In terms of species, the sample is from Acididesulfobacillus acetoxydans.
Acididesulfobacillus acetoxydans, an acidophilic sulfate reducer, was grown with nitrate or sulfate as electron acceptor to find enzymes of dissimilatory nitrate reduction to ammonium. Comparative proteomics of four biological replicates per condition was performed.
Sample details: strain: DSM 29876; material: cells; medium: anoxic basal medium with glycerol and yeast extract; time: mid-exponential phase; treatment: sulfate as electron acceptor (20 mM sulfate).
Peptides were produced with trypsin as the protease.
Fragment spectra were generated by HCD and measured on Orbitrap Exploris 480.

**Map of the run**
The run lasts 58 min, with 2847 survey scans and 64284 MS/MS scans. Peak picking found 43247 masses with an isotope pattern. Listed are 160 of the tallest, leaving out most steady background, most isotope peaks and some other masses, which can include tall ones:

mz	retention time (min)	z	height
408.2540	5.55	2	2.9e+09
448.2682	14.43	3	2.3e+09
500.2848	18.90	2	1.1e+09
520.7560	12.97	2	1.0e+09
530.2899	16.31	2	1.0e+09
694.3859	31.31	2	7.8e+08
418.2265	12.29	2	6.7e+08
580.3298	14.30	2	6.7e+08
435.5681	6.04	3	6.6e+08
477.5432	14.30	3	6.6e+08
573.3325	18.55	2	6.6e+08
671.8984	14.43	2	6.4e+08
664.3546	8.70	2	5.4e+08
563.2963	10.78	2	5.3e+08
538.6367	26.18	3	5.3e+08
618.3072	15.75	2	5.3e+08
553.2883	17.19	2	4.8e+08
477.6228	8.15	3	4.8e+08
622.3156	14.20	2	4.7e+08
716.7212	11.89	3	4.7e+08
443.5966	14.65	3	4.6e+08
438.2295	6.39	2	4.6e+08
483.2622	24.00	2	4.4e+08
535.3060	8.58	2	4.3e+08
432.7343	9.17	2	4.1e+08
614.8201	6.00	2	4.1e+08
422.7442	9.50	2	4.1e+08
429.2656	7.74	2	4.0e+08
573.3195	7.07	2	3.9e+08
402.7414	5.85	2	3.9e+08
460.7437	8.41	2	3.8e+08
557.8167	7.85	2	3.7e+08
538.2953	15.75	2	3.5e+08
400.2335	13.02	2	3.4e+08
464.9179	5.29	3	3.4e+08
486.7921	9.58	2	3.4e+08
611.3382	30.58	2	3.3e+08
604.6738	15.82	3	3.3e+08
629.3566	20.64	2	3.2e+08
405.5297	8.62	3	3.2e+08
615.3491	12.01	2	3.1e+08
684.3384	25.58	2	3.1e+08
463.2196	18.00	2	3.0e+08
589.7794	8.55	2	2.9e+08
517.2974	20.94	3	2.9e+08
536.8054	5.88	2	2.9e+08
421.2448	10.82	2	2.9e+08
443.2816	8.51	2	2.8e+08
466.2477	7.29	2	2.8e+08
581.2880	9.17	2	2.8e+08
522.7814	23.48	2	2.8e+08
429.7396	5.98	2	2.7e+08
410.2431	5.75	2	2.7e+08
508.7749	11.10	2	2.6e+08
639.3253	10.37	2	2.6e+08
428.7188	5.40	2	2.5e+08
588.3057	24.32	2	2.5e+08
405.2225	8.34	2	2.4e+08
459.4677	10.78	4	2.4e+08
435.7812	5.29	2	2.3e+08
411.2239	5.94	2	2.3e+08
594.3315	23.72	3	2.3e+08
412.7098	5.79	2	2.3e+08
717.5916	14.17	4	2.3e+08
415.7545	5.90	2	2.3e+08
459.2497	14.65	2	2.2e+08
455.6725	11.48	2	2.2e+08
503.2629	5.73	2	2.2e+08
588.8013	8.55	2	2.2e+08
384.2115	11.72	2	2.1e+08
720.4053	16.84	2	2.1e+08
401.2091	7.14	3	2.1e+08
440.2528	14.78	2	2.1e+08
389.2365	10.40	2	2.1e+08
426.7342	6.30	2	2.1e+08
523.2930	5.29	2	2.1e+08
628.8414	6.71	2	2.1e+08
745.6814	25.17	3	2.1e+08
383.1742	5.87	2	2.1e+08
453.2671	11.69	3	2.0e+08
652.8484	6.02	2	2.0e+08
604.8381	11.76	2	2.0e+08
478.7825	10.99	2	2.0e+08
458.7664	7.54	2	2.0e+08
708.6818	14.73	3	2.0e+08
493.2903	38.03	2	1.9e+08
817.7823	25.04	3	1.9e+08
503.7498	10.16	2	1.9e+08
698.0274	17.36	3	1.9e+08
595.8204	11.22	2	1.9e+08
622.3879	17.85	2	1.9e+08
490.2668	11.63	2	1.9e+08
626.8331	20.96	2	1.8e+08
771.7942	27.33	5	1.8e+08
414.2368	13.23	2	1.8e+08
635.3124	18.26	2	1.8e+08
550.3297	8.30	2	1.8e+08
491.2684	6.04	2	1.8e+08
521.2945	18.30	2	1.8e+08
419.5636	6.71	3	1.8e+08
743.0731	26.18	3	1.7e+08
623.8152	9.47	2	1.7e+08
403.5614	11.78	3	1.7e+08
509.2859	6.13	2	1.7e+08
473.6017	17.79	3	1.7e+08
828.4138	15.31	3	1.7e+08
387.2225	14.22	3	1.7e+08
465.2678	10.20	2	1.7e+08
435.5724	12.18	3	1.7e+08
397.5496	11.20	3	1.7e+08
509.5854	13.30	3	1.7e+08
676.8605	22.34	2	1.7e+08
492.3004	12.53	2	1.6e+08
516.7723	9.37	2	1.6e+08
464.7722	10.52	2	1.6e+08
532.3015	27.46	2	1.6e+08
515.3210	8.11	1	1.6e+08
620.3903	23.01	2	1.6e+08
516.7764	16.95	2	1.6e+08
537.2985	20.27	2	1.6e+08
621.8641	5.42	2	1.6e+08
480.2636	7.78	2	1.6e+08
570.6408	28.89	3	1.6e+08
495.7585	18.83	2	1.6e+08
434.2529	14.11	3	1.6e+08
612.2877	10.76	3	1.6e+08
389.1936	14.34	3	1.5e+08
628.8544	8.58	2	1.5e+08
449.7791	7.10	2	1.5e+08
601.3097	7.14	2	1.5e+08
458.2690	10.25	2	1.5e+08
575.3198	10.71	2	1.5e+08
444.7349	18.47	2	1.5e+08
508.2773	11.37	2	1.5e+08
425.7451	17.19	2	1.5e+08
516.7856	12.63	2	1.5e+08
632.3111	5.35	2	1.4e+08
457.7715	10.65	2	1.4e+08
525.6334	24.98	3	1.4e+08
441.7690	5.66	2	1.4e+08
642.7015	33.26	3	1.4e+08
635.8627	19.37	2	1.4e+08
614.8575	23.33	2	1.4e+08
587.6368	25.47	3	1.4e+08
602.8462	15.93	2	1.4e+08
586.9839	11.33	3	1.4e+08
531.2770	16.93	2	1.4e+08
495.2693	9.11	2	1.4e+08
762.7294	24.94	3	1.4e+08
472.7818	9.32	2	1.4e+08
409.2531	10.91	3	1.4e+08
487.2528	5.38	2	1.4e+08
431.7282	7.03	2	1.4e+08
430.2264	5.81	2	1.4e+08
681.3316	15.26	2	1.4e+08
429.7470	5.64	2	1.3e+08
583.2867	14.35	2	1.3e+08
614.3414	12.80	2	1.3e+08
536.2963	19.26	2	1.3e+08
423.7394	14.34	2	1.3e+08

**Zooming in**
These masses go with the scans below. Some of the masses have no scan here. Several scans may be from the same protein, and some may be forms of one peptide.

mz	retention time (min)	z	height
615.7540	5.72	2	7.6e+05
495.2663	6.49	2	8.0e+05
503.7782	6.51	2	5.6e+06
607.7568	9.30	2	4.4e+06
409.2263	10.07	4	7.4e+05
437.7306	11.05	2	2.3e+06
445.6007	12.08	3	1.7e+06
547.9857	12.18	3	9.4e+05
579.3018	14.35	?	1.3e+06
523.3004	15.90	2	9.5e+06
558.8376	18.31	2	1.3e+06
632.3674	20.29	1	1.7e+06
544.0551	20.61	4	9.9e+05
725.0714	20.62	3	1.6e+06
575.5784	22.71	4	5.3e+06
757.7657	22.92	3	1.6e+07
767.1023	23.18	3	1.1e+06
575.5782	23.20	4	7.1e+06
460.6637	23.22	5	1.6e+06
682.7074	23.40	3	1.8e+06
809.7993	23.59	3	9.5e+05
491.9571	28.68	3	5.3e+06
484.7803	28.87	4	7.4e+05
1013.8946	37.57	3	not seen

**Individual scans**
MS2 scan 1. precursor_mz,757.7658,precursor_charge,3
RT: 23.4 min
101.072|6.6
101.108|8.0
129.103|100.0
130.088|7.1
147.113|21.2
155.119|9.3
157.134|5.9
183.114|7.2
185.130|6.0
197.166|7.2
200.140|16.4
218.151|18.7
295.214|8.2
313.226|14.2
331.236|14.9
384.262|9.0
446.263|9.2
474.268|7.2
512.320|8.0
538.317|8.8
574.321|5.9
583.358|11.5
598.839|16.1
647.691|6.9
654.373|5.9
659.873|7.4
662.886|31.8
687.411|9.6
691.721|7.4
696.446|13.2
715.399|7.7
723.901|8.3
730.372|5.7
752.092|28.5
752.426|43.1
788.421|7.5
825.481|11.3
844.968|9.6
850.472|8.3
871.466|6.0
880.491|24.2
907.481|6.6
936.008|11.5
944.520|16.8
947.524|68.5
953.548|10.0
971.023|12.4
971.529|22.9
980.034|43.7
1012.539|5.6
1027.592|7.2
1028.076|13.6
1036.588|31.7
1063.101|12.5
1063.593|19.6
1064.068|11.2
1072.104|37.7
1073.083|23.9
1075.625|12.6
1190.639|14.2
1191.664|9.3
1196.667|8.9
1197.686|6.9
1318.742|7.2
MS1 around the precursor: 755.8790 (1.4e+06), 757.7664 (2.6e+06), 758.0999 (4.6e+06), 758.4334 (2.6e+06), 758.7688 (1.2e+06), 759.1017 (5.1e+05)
Labelled peaks:
147.113,y1+
218.151,y2+
331.236,y3+
446.263,y4+
574.321,y5+
687.411,y6+
850.472,y7+
947.524,y8+
474.268,y8++
1075.625,y9+
538.317,y9++
1190.639,y10+
1318.742,y11+
659.873,y11++
723.901,y12++
788.421,y13++
844.968,y14++
880.491,y15++
944.520,y16++
980.034,y17++
1036.588,y18++
1072.104,y19++
200.140,b2+
313.226,b3+
384.262,b4+
512.320,b5+
583.358,b6+
696.446,b7+
825.481,b8+
953.548,b9+
1196.667,b11+
598.839,b11++
662.886,b12++
971.023,b17++
1063.101,b19++
129.103,y1-H2O+
130.088,y1-NH3+
715.399,y12-NH3++
936.008,y16-NH3++
971.529,y17-NH3++
1028.076,y18-NH3++
1063.593,y19-NH3++
183.114,b2-NH3+
295.214,b3-H2O+
654.373,b12-NH3++
101.108,a1+
752.092,p-NH3+++
157.134,int(AI-CO)
185.130,int(AI)
101.072,imm. Q
752.426,p-NH3+++ iso1
Call: KAIAQAIEQKDKPYLQDLAK 99%
Protein: Pterin binding enzyme (DEACI_0769, A0A8S0Y358)

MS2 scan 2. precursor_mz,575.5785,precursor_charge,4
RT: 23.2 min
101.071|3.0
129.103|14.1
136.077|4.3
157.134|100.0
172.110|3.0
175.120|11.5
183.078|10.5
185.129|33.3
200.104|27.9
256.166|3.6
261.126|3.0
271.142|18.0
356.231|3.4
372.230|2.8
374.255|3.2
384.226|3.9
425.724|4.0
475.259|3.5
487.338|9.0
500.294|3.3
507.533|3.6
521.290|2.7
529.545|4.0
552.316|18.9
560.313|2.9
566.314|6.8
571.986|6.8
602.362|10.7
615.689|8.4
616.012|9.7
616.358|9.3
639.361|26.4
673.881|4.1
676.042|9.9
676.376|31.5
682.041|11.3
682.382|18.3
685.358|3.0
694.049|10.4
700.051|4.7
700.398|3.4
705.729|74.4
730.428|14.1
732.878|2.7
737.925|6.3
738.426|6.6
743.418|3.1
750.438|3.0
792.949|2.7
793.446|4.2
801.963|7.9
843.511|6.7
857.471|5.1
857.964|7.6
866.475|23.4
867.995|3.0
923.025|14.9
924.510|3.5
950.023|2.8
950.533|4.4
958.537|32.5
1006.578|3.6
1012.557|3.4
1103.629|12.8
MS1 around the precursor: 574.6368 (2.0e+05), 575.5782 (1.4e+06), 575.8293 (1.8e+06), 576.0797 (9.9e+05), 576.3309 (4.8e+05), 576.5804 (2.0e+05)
Labelled peaks:
175.120,y1+
374.255,y3+
487.338,y4+
602.362,y5+
730.428,y6+
843.511,y7+
1006.578,y8+
1103.629,y9+
552.316,y9++
616.358,y10++
673.881,y11++
737.925,y12++
801.963,y13++
866.475,y14++
923.025,y15++
615.689,y15+++
958.537,y16++
639.361,y16+++
682.041,y17+++
705.729,y18+++
529.545,y18++++
743.418,y19+++
185.129,b2+
256.166,b3+
384.226,b4+
792.949,y13-H2O++
793.446,y13-NH3++
857.471,y14-H2O++
857.964,y14-NH3++
950.023,y16-NH3++
157.134,a2+
356.231,a4+
172.110,int(AQ-CO)
200.104,int(AQ)
261.126,int(PY)
271.142,int(AQA)
101.071,imm. Q
136.077,imm. Y
738.426,y12++ iso1
950.533,y16-NH3++ iso1
Call: AIAQAIEQKDKPYLQDLAKR 99%
Protein: Pterin binding enzyme (DEACI_0769, A0A8S0Y358)

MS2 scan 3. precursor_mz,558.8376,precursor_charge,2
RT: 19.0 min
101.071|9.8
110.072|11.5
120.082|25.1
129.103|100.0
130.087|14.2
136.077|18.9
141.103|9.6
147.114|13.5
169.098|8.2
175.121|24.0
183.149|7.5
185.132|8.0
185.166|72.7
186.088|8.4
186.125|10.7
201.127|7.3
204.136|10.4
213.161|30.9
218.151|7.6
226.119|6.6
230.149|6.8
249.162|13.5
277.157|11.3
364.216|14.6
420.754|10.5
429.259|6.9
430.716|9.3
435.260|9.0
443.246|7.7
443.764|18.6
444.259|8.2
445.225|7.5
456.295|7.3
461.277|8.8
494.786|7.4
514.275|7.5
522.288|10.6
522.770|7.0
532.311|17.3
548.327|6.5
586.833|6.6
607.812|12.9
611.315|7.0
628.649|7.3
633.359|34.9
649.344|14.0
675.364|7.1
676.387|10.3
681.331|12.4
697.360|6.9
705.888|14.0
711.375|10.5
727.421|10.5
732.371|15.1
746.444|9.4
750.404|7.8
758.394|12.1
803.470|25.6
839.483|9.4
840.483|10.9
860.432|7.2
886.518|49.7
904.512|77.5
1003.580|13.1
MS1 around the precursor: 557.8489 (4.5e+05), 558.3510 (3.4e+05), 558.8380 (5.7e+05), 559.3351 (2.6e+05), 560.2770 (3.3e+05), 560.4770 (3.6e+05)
Labelled peaks:
147.114,y1+
218.151,y2+
461.277,y5+
532.311,y6+
633.359,y7+
746.444,y8+
803.470,y9+
904.512,y10+
1003.580,y11+
213.161,b2+
129.103,y1-H2O+
130.087,y1-NH3+
201.127,y2-NH3+
185.166,a2+
Call: LVTGLTASGVAK 99%
Protein: Pterin binding enzyme (DEACI_0769, A0A8S0Y358)

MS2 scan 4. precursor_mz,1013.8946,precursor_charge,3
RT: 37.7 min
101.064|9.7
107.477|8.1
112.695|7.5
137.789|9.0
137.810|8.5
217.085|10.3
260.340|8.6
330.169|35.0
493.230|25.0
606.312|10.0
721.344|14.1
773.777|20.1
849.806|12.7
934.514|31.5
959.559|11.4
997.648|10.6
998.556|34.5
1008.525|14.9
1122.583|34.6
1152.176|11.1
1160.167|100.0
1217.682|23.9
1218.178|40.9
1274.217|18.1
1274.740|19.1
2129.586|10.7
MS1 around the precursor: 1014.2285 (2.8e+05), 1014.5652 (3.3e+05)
Labelled peaks:
1122.583,y10+
934.514,y17++
998.556,y18++
1160.167,y21++
1217.682,y22++
1274.217,y23++
217.085,b2+
330.169,b3+
493.230,b4+
606.312,b5+
721.344,b6+
959.559,b17++
1218.178,y22++ iso1
Call: TDIYLDPLIKPLGVNHKFGAEVLETTR 90%
Protein: Pterin binding enzyme (DEACI_0769, A0A8S0Y358)

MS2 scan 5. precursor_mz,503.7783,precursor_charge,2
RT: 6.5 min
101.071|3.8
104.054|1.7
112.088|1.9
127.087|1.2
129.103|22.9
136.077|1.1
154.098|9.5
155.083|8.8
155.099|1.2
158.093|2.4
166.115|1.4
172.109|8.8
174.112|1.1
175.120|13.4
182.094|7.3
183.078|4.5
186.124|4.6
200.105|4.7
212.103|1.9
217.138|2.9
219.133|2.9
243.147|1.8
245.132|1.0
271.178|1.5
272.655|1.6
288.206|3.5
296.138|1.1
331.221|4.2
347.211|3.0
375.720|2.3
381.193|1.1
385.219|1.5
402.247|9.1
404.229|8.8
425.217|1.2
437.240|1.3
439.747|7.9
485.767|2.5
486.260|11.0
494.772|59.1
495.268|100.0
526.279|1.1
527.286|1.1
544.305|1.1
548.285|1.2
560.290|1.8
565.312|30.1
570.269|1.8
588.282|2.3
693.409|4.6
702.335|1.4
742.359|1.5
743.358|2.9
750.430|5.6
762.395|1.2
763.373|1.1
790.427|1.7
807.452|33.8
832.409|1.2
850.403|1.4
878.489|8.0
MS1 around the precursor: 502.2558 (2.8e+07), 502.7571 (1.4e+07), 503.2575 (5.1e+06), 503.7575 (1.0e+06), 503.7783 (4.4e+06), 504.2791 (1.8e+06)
Labelled peaks:
175.120,y1+
288.206,y2+
402.247,y3+
565.312,y4+
693.409,y5+
347.211,y5++
750.430,y6+
375.720,y6++
807.452,y7+
404.229,y7++
878.489,y8+
439.747,y8++
200.105,b2+
158.093,y1-NH3+
271.178,y2-NH3+
385.219,y3-NH3+
548.285,y4-NH3+
790.427,y7-NH3+
182.094,b2-H2O+
183.078,b2-NH3+
296.138,b4-H2O+
425.217,b5-NH3+
588.282,b6-NH3+
101.071,a1+
172.109,a2+
494.772,p-H2O++
495.268,p-NH3++
186.124,int(GK)
243.147,int(GGK)
112.088,imm. R-NH3
136.077,imm. Y
Call: QAGGKYNLR 99%
Protein: Pyrroline-5-carboxylate reductase (proC, A0A8S0X5I1)

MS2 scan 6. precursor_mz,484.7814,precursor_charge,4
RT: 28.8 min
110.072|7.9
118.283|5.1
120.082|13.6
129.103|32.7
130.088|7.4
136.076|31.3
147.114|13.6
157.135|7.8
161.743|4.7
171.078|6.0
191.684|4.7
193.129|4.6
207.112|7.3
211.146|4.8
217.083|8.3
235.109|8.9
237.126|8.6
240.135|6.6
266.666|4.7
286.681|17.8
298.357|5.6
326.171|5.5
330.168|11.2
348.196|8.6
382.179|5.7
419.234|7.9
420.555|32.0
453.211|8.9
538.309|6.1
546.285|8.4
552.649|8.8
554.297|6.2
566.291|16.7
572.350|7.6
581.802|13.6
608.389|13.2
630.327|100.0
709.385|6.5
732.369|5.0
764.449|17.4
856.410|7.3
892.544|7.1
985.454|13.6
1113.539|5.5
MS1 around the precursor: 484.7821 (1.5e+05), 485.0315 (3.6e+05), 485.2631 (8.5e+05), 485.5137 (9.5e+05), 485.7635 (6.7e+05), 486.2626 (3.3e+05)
Relative to scan 4, the neutral mass is about 1103.57 Da lighter. The peaks in common include that scan's b2+ and b3+. Shifted by that mass, divided by the ion's charge: scan 4's y21++ to 608.389 (y11++ here).
Labelled peaks:
147.114,y1+
764.449,y7+
892.544,y8+
608.389,y11++
217.083,b2+
330.168,b3+
129.103,y1-H2O+
130.088,y1-NH3+
326.171,int(LDP)
110.072,imm. H
136.076,imm. Y
Call: TDIYLDPLIKPLGVNHK 90%
Protein: Pterin binding enzyme (DEACI_0769, A0A8S0Y358)

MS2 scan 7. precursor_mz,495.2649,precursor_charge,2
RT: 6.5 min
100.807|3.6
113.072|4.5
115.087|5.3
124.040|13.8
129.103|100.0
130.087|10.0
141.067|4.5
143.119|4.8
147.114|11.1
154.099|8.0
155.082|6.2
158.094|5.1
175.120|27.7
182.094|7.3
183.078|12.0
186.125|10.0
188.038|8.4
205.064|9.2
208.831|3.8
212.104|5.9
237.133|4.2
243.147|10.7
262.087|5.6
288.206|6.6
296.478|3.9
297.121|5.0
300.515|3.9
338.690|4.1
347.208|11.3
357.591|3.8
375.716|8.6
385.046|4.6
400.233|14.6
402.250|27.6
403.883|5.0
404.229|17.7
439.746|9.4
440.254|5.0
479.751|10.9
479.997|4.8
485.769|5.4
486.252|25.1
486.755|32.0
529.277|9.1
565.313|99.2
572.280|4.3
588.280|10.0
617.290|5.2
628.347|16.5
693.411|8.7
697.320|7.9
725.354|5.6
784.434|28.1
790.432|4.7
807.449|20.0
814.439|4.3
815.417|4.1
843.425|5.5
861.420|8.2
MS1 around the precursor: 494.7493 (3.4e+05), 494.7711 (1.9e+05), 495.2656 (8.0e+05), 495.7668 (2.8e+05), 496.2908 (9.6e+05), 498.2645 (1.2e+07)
Relative to scan 5, the neutral mass is about 17.03 Da lighter. Recurring here: that scan's y3+, y4+, y5+, y5++, y6++, y7+, y7++ and y8++. Moved by the same mass: scan 5's b2+ to 183.078.
Labelled peaks:
175.120,y1+
288.206,y2+
402.250,y3+
565.313,y4+
693.411,y5+
347.208,y5++
375.716,y6++
807.449,y7+
404.229,y7++
439.746,y8++
183.078,b2+
297.121,b4+
588.280,b6+
815.417,b8+
158.094,y1-NH3+
338.690,y5-NH3++
790.432,y7-NH3+
155.082,a2+
212.104,a3+
486.252,p-H2O++
486.755,p-NH3++
186.125,int(GK)
243.147,int(GGK)
Call: [Gln->pyro-Glu]-QAGGKYNLR 99%
Protein: Pyrroline-5-carboxylate reductase (proC, A0A8S0X5I1)
Likely also present: GM[Oxidation]GVVEPQR (2+), giving b2+ 205.064, b3+ 262.087, y3+ 400.233, y4+ 529.277, y5+ 628.347, y7+ 784.434

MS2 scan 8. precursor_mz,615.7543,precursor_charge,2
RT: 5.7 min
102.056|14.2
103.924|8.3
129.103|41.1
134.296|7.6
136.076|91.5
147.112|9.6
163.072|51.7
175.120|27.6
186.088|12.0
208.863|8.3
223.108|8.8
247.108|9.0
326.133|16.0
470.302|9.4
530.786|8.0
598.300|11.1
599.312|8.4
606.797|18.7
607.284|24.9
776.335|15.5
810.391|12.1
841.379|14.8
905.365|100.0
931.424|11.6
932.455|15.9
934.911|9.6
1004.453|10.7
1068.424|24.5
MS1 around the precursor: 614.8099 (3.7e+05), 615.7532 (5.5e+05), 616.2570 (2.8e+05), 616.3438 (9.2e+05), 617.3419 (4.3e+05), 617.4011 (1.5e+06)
Labelled peaks:
163.072,y2+
326.133,y3+
776.335,b7+
905.365,b8+
1068.424,b9+
186.088,int(GQ)
102.056,imm. E
136.076,imm. Y
Call: KGQEM[Oxidation]EGEYSG 90%
Protein: Pyrroline-5-carboxylate reductase (proC, A0A8S0X5I1)

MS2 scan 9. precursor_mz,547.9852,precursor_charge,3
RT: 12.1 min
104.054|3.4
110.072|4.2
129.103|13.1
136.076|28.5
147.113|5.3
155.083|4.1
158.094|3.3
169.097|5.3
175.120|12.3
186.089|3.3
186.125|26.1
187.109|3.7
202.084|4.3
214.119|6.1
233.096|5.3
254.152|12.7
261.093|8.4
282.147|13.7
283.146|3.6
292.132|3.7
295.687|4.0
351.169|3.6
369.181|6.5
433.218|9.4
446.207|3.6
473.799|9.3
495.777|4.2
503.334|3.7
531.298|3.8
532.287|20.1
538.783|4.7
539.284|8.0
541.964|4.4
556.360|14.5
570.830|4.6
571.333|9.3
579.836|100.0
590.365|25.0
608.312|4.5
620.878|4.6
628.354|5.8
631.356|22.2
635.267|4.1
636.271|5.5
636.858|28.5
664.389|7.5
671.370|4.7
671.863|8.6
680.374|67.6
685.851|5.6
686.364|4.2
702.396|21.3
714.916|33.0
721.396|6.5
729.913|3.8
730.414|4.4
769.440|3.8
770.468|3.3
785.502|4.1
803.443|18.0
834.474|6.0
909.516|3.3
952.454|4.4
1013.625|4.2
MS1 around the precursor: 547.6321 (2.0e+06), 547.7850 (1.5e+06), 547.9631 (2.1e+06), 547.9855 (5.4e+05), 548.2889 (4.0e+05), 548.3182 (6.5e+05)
Labelled peaks:
147.113,y1+
556.360,y5+
785.502,y7+
1013.625,y9+
571.333,y10++
620.878,y11++
664.389,y12++
714.916,y13++
214.119,b2+
129.103,y1-H2O+
186.125,a2+
Call: NVTSVQDLTKPGVRK 99%
Protein: Molybdate-binding periplasmic protein (DEACI_0084, A0A8S0WDQ9)

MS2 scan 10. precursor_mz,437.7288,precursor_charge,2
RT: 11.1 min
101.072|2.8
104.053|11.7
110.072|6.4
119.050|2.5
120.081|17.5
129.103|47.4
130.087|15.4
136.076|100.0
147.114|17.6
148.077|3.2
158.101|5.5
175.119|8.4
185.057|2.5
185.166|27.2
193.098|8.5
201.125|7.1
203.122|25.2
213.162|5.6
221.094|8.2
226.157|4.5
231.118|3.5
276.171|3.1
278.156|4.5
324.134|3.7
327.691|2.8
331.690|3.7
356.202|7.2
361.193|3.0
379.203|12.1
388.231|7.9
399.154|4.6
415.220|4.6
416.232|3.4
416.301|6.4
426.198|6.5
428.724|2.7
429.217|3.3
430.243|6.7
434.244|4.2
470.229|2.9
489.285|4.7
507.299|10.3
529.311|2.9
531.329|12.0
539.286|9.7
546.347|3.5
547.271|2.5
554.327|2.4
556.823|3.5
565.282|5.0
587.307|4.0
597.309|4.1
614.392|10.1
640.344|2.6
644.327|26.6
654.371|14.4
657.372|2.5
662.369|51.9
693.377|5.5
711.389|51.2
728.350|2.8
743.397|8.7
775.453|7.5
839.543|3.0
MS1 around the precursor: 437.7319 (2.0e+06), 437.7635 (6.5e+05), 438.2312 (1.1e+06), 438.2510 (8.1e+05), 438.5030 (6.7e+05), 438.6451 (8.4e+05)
Labelled peaks:
147.114,y1+
278.156,y2+
379.203,y3+
507.299,y4+
654.371,y5+
327.691,y5++
711.389,y6+
356.202,y6++
221.094,b2+
597.309,b5+
728.350,b6+
129.103,y1-H2O+
130.087,y1-NH3+
361.193,y3-H2O+
489.285,y4-H2O+
693.377,y6-H2O+
193.098,a2+
428.724,p-H2O++
429.217,p-NH3++
276.171,int(FK)
434.244,int(GFKT)
104.053,imm. M
120.081,imm. F
136.076,imm. Y
Call: YGFKTMK 99%
Protein: Molybdate-binding periplasmic protein (DEACI_0084, A0A8S0WDQ9)

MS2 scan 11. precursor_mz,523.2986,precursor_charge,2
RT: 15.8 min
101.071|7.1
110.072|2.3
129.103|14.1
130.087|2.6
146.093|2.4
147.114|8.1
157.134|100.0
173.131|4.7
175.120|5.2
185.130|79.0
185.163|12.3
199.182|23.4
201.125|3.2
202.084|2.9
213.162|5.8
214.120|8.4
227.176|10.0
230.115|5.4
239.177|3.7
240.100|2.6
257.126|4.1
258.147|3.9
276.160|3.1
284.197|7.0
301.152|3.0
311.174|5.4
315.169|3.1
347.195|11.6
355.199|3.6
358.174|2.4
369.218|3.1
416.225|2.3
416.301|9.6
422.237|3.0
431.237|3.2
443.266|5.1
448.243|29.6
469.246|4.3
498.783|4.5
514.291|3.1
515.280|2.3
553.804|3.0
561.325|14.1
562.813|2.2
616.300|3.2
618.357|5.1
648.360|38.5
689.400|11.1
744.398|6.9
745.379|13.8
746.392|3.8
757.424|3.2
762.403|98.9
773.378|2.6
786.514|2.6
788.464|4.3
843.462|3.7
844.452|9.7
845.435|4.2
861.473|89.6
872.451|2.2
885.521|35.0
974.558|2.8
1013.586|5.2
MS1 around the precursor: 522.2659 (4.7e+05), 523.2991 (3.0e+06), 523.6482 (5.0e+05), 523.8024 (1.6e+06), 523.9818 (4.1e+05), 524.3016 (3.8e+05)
Labelled peaks:
147.114,y1+
276.160,y2+
347.195,y3+
448.243,y4+
561.325,y5+
648.360,y6+
762.403,y7+
861.473,y8+
431.237,y8++
974.558,y9+
185.130,b2+
284.197,b3+
129.103,y1-H2O+
130.087,y1-NH3+
258.147,y2-H2O+
744.398,y7-H2O+
745.379,y7-NH3+
843.462,y8-H2O+
844.452,y8-NH3+
422.237,y8-H2O++
157.134,a2+
514.291,p-H2O++
173.131,int(SI-CO)
201.125,int(SI)
202.084,int(NS)
213.162,int(LV)
214.120,int(VN)
301.152,int(VNS)
315.169,int(NSI)
Call: ALVNSITAEK 99%
Protein: Pterin binding enzyme (DEACI_0769, A0A8S0Y358)
Likely also present: LIVTQQPVASDIRK (3+), giving b2+ 227.176, y3+ 416.301, y5+ 618.357, y6+ 689.400, y7+ 788.464, y8+ 885.521, y9+ 1013.586

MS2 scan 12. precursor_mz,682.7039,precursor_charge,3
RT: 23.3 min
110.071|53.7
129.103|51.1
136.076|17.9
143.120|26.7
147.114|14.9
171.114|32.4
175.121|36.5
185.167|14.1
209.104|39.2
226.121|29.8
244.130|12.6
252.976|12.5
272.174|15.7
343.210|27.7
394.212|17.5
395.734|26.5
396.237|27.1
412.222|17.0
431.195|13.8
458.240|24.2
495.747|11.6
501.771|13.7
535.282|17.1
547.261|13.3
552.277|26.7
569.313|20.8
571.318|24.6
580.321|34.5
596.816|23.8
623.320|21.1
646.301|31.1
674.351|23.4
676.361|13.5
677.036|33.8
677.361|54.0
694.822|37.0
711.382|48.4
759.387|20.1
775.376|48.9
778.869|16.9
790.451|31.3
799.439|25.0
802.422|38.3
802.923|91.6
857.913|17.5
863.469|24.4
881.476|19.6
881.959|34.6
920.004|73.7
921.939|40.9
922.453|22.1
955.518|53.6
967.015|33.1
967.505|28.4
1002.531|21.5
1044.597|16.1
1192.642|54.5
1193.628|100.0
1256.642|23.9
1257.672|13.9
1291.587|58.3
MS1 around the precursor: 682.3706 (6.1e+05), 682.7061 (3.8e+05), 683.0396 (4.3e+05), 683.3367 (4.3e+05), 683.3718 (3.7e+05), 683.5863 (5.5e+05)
Labelled peaks:
147.114,y1+
676.361,y6+
967.505,y8+
1192.642,y11+
596.816,y11++
802.923,y15++
881.959,y17++
967.015,y19++
171.114,b2+
129.103,y1-H2O+
677.361,b14-NH3++
143.120,a2+
677.036,p-NH3+++
226.121,int(PAG)
136.076,imm. Y
Call: IGIGTPQ[Deamidated]SVPAGKYAEESLK 70%; else IGIGTPQSVPAGKYAEESLK as its M+1 isotope 10%
The extra dalton could be deamidation or an isotope peak.
Protein: Molybdate-binding periplasmic protein (DEACI_0084, A0A8S0WDQ9), if the peptide is right

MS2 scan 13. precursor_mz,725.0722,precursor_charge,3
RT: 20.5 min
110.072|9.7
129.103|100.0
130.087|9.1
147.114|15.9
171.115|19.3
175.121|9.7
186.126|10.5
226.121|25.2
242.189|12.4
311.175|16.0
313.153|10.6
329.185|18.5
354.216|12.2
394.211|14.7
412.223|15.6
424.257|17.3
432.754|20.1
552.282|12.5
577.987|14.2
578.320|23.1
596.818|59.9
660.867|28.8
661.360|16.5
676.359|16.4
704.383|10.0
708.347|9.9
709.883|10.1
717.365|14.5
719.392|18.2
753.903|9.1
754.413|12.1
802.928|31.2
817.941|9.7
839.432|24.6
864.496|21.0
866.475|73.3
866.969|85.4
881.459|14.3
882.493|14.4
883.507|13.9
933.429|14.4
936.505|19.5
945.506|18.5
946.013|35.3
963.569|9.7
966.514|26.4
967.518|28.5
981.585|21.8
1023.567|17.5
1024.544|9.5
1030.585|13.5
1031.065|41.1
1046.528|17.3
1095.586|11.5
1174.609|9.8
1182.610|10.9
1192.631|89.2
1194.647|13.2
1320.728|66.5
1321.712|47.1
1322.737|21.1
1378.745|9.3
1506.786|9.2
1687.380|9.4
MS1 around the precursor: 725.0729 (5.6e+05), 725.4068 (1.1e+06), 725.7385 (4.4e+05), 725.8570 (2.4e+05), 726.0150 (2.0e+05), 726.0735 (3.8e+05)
Labelled peaks:
147.114,y1+
676.359,y6+
839.432,y7+
967.518,y8+
1024.544,y9+
1095.586,y10+
1192.631,y11+
596.818,y11++
1378.745,y13+
1506.786,y14+
753.903,y14++
881.459,y17++
966.514,y19++
242.189,b2+
981.585,b10+
129.103,y1-H2O+
130.087,y1-NH3+
1174.609,y11-H2O+
864.496,b9-H2O+
432.754,b9-H2O++
963.569,b10-H2O+
719.392,p-NH3+++
226.121,int(PAG)
313.153,int(PQS)
329.185,int(GIGT)
354.216,int(PAGK)
412.223,int(PQSV)
Call: KIGIGTPQSVPAGKYAEESLK 99%
Protein: Molybdate-binding periplasmic protein (DEACI_0084, A0A8S0WDQ9)

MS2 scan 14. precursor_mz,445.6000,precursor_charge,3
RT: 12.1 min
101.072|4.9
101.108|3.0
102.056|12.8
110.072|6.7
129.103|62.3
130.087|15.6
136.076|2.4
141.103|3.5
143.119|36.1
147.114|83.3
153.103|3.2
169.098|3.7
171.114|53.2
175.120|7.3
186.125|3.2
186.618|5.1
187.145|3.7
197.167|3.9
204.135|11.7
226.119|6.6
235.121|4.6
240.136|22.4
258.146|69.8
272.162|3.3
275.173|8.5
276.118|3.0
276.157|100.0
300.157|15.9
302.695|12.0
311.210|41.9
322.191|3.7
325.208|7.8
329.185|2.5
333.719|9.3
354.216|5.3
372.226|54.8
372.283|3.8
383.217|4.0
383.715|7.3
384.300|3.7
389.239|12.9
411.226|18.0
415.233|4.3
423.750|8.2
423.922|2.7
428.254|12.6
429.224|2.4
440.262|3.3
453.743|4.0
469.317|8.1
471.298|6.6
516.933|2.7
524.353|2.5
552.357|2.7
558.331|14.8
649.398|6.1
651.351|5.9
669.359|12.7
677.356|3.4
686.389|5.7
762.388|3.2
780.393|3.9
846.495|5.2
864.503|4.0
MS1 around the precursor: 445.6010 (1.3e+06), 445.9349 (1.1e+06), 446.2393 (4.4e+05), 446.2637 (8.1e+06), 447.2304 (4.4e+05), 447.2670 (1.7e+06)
Labelled peaks:
147.114,y1+
204.135,y2+
275.173,y3+
372.226,y4+
186.618,y4++
471.298,y5+
558.331,y6+
686.389,y7+
469.317,b5+
552.357,b6+
649.398,b7+
325.208,b7++
389.239,b8++
864.503,b9+
129.103,y1-H2O+
130.087,y1-NH3+
186.125,y2-H2O+
258.146,y3-NH3+
354.216,y4-H2O+
669.359,y7-NH3+
383.217,y8-H2O++
383.715,y8-NH3++
453.743,y10-NH3++
141.103,b3-H2O++
846.495,b9-H2O+
423.750,b9-H2O++
101.108,a1+
143.119,int(IG-CO)
169.098,int(PA)
171.114,int(IG)
226.119,int(PQ)
101.072,imm. Q
Call: KIGIGT[Dehydrated]PQSVPAGK 80%
Protein: Molybdate-binding periplasmic protein (DEACI_0084, A0A8S0WDQ9), if the peptide is right

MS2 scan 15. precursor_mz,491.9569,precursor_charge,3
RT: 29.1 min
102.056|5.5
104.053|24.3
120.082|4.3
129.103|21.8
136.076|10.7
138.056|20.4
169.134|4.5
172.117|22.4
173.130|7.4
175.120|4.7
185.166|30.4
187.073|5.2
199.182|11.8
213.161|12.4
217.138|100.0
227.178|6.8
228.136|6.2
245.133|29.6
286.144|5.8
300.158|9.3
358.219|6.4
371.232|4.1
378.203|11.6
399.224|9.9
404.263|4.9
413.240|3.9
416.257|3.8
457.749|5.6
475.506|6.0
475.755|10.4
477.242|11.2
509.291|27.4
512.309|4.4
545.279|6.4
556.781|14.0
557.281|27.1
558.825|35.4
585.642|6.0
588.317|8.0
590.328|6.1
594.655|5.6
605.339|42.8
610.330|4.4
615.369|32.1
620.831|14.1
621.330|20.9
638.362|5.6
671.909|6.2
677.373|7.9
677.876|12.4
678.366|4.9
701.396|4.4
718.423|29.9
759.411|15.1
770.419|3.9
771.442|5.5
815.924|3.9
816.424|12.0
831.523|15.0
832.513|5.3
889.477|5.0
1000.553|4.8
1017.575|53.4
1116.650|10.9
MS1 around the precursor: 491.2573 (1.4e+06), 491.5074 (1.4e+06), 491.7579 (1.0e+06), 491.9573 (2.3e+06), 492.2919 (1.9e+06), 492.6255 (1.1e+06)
Labelled peaks:
404.263,y3+
605.339,y5+
718.423,y6+
416.257,y7++
1017.575,y9+
509.291,y9++
1116.650,y10+
558.825,y10++
615.369,y11++
671.909,y12++
245.133,b2+
358.219,b3+
129.103,y1-H2O+
588.317,y5-NH3+
701.396,y6-NH3+
1000.553,y9-NH3+
217.138,a2+
185.166,int(IV-CO)
187.073,int(GE)
199.182,int(II-CO)
213.161,int(IV)
227.178,int(II)
228.136,int(IN)
286.144,int(VGE)
300.158,int(GEL)
399.224,int(IVGE)
413.240,int(GELI)
102.056,imm. E
104.053,imm. M
Call: MIIVGELINSTRK 98%
Protein: Pterin binding enzyme (DEACI_0769, A0A8S0Y358)

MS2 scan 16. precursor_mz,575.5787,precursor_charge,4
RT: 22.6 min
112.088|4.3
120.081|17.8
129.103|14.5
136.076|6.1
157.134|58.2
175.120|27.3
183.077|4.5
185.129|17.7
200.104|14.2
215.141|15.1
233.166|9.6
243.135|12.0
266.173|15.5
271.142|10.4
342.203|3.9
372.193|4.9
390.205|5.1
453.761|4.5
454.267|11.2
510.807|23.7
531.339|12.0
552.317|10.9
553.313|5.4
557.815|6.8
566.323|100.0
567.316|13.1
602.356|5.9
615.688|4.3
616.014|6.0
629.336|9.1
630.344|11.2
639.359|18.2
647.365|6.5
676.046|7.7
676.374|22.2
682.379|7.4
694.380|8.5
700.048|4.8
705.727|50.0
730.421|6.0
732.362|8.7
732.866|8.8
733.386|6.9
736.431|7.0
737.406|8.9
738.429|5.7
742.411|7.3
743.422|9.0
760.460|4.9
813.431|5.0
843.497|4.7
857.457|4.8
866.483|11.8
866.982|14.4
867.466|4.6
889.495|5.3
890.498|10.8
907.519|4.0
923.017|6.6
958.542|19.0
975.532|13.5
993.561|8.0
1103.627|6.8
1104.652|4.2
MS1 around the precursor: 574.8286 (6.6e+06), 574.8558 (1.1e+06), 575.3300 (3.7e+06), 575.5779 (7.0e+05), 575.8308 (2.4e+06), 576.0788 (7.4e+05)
Same precursor as scan 2. The peaks in common include scan 2's y9++, y14++, y15++, y15+++, y16++, y16+++, y18+++ and y19+++.
Labelled peaks:
175.120,y1+
602.356,y5+
730.421,y6+
843.497,y7+
1103.627,y9+
552.317,y9++
866.483,y14++
923.017,y15++
615.688,y15+++
958.542,y16++
639.359,y16+++
705.727,y18+++
743.422,y19+++
557.815,y19++++
185.129,b2+
647.365,b12++
857.457,y14-H2O++
157.134,a2+
271.142,int(AQA)
112.088,imm. R-NH3
136.076,imm. Y
866.982,y14++ iso1
Call: AIAQAIEQKDKPYLQDLAKR 99%
Protein: Pterin binding enzyme (DEACI_0769, A0A8S0Y358)

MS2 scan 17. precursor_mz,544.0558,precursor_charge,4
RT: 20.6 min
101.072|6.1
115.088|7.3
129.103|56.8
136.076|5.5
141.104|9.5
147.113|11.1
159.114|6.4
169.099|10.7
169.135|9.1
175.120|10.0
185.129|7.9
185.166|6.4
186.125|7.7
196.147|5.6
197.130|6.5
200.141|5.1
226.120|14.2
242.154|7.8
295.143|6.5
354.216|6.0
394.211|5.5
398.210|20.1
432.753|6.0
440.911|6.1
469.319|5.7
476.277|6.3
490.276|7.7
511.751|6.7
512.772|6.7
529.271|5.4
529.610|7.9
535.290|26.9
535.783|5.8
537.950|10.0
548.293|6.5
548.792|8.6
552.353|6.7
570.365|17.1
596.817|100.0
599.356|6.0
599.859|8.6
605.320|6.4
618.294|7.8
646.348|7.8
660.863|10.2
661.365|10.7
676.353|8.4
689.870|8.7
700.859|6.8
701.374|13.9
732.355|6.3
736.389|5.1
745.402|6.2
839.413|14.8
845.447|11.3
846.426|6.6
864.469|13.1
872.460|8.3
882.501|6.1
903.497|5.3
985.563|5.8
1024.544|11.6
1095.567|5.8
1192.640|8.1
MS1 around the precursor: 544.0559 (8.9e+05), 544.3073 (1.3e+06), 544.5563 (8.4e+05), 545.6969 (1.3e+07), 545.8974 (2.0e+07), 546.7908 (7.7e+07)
Same neutral mass as scan 13, in a different charge state and at about the same time. Recurring here: that scan's y1+, y6+, y7+, y9+, y10+, y11+ and y11++.
Labelled peaks:
147.113,y1+
476.277,y4+
605.320,y5+
676.353,y6+
839.413,y7+
1024.544,y9+
512.772,y9++
1095.567,y10+
548.293,y10++
1192.640,y11+
596.817,y11++
398.210,y11+++
646.348,y12++
689.870,y13++
535.290,y15+++
469.319,b5+
570.365,b6+
882.501,b9+
129.103,y1-H2O+
872.460,y17-H2O++
141.104,b3-H2O++
552.353,b6-H2O+
432.753,b9-H2O++
169.099,int(PA)
169.135,int(VP-CO)
186.125,int(GK)
197.130,int(VP)
226.120,int(PQ)
354.216,int(PAGK)
101.072,imm. Q
136.076,imm. Y
548.792,y10++ iso1
Call: KIGIGTPQSVPAGKYAEESLK 99%
Protein: Molybdate-binding periplasmic protein (DEACI_0084, A0A8S0WDQ9)

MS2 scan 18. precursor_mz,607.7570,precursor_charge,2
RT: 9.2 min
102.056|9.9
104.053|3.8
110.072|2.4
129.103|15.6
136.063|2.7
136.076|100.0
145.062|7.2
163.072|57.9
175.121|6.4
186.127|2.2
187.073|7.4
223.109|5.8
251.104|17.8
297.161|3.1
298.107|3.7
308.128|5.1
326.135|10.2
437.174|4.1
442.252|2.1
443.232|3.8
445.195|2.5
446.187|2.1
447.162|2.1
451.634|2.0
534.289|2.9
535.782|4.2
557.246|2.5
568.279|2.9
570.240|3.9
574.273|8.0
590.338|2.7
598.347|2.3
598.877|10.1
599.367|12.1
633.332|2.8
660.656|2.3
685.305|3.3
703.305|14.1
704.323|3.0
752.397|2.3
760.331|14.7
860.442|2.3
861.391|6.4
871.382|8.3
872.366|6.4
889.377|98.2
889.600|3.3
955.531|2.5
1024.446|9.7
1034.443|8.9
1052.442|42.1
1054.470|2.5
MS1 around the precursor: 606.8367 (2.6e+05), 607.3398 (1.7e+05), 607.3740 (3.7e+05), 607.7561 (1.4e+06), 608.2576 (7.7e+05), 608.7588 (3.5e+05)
Compared with scan 8, the neutral mass is about 15.99 Da lighter. Shared peaks include scan 8's y2+ and y3+. Shifted by that mass: scan 8's b7+ to 760.331, b8+ to 889.377, b9+ to 1052.442.
Labelled peaks:
163.072,y2+
326.135,y3+
186.127,b2+
443.232,b4+
574.273,b5+
703.305,b6+
760.331,b7+
889.377,b8+
445.195,b8++
1052.442,b9+
570.240,b10++
145.062,y2-H2O+
308.128,y3-H2O+
437.174,y4-H2O+
297.161,b3-NH3+
557.246,b5-NH3+
685.305,b6-H2O+
871.382,b8-H2O+
872.366,b8-NH3+
1034.443,b9-H2O+
1024.446,a9+
187.073,int(EG)
223.109,int(YS-CO)
251.104,int(YS)
102.056,imm. E
104.053,imm. M
136.076,imm. Y
Call: KGQEMEGEYSG 99%
Protein: Pyrroline-5-carboxylate reductase (proC, A0A8S0X5I1)

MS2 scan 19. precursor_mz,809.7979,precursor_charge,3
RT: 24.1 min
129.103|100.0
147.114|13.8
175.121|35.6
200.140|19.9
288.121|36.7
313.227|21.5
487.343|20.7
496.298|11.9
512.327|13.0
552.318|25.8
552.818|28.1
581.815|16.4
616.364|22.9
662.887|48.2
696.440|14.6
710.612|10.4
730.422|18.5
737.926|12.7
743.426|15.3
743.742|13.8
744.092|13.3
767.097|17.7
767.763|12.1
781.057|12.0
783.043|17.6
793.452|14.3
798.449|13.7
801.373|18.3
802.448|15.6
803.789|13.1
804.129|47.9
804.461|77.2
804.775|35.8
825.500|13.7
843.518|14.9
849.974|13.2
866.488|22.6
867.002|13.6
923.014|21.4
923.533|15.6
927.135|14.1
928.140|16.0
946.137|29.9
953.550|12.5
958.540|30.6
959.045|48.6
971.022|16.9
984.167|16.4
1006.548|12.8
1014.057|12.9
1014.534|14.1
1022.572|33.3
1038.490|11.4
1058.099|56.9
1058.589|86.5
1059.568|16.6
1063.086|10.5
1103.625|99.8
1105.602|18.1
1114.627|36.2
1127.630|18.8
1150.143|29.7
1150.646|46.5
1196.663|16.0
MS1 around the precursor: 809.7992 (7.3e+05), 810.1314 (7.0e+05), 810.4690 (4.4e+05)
Compared with scan 16, the neutral mass is about 128.09 Da heavier. Recurring here: scan 16's y1+, y6+, y9+, y9++, y14++, y15++, y16++ and y19+++.
Labelled peaks:
175.121,y1+
487.343,y4+
730.422,y6+
843.518,y7+
1103.625,y9+
552.318,y9++
616.364,y10++
737.926,y12++
866.488,y14++
923.014,y15++
958.540,y16++
1022.572,y17++
1058.099,y18++
1114.627,y19++
743.426,y19+++
1150.143,y20++
767.097,y20+++
200.140,b2+
313.227,b3+
512.327,b5+
696.440,b7+
953.550,b9+
1196.663,b11+
662.887,b12++
971.022,b17++
1063.086,b19++
825.500,y7-H2O+
793.452,y13-NH3++
1014.057,y17-NH3++
1105.602,y19-H2O++
803.789,p-H2O+++
804.129,p-NH3+++
552.818,y9++ iso1
804.461,p-NH3+++ iso1
959.045,y16++ iso1
1150.646,y20++ iso1
Call: KAIAQAIEQKDKPYLQDLAKR 99%
Protein: Pterin binding enzyme (DEACI_0769, A0A8S0Y358)

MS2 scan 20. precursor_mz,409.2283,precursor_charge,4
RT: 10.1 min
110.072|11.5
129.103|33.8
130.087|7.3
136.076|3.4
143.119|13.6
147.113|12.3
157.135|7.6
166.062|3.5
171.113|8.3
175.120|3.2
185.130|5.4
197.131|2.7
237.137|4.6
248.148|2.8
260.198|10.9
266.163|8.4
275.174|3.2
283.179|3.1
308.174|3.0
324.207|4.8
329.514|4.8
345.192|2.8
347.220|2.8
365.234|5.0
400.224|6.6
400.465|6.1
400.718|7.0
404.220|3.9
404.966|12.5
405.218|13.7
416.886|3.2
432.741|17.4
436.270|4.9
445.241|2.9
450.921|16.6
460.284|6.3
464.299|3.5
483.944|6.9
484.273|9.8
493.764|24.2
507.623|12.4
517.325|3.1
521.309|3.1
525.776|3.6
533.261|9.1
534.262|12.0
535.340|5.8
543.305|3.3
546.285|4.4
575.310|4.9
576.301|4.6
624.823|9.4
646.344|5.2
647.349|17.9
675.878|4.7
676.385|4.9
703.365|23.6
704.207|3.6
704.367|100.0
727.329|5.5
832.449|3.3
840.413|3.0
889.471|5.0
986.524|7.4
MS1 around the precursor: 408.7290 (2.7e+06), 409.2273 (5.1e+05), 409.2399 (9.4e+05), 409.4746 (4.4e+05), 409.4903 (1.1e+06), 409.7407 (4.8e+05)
Labelled peaks:
175.120,y1+
432.741,y6++
525.776,y8++
576.301,y9++
624.823,y10++
416.886,y10+++
404.966,p-NH3++++
405.218,p-NH3++++ iso1
Call: KEKPTADKREEFR 90%
Protein: CRISPR-associated protein Cmr1 (DEACI_0434, A0A8S0Y046)
Likely also present: LAVHKVPGKEDAELK (4+), giving y1+ 147.113, b2+ 185.130, y2+ 260.198, y4+ 460.284, y5+ 575.310, y7+ 832.449, y8+ 889.471, y9+ 986.524

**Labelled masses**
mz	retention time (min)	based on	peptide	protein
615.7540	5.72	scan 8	KGQEM[Oxidation]EGEYSG	proC
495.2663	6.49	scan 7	[Gln->pyro-Glu]-QAGGKYNLR	proC
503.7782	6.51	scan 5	QAGGKYNLR	proC
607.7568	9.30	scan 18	KGQEMEGEYSG	proC
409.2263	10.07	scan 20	KEKPTADKREEFR	CRISPR-associated protein Cmr1 (A0A8S0Y046)
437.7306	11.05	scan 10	YGFKTMK	Molybdate-binding periplasmic protein (A0A8S0WDQ9)
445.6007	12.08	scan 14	KIGIGT[Dehydrated]PQSVPAGK (uncertain)	Molybdate-binding periplasmic protein (A0A8S0WDQ9), if the peptide is right
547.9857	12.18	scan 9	NVTSVQDLTKPGVRK	Molybdate-binding periplasmic protein (A0A8S0WDQ9)
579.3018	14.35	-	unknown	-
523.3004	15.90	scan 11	ALVNSITAEK	Pterin binding enzyme (A0A8S0Y358)
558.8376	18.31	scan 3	LVTGLTASGVAK	Pterin binding enzyme (A0A8S0Y358)
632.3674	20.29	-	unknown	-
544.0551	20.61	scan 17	KIGIGTPQSVPAGKYAEESLK	Molybdate-binding periplasmic protein (A0A8S0WDQ9)
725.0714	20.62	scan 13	KIGIGTPQSVPAGKYAEESLK	Molybdate-binding periplasmic protein (A0A8S0WDQ9)
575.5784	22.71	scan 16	AIAQAIEQKDKPYLQDLAKR	Pterin binding enzyme (A0A8S0Y358)
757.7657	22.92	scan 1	KAIAQAIEQKDKPYLQDLAK	Pterin binding enzyme (A0A8S0Y358)
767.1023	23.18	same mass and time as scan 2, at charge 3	AIAQAIEQKDKPYLQDLAKR	Pterin binding enzyme (A0A8S0Y358)
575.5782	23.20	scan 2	AIAQAIEQKDKPYLQDLAKR	Pterin binding enzyme (A0A8S0Y358)
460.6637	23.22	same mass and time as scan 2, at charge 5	AIAQAIEQKDKPYLQDLAKR	Pterin binding enzyme (A0A8S0Y358)
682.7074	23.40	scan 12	IGIGTPQ[Deamidated]SVPAGKYAEESLK (uncertain)	Molybdate-binding periplasmic protein (A0A8S0WDQ9), if the peptide is right
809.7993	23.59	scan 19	KAIAQAIEQKDKPYLQDLAKR	Pterin binding enzyme (A0A8S0Y358)
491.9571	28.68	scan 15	MIIVGELINSTRK	Pterin binding enzyme (A0A8S0Y358)
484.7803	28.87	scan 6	TDIYLDPLIKPLGVNHK	Pterin binding enzyme (A0A8S0Y358)
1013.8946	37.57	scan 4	TDIYLDPLIKPLGVNHKFGAEVLETTR	Pterin binding enzyme (A0A8S0Y358)

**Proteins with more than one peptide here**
- Scans 1, 2, 3, 4, 6, 11, 15, 16 and 19: 8 peptides of Pterin binding enzyme (DEACI_0769, A0A8S0Y358). These scans cover residues 1-33, 92-101 and 142-180 of its 264 residues.
- Scans 5, 7, 8 and 18: 2 peptides of Pyrroline-5-carboxylate reductase (proC, A0A8S0X5I1). These scans cover residues 43-51 and 283-293 of its 293 residues.
- Scans 9, 10, 13 and 17: 3 peptides of Molybdate-binding periplasmic protein (DEACI_0084, A0A8S0WDQ9). These scans cover residues 143-177 and 274-280 of its 280 residues. Scans 12 and 14 may belong here too.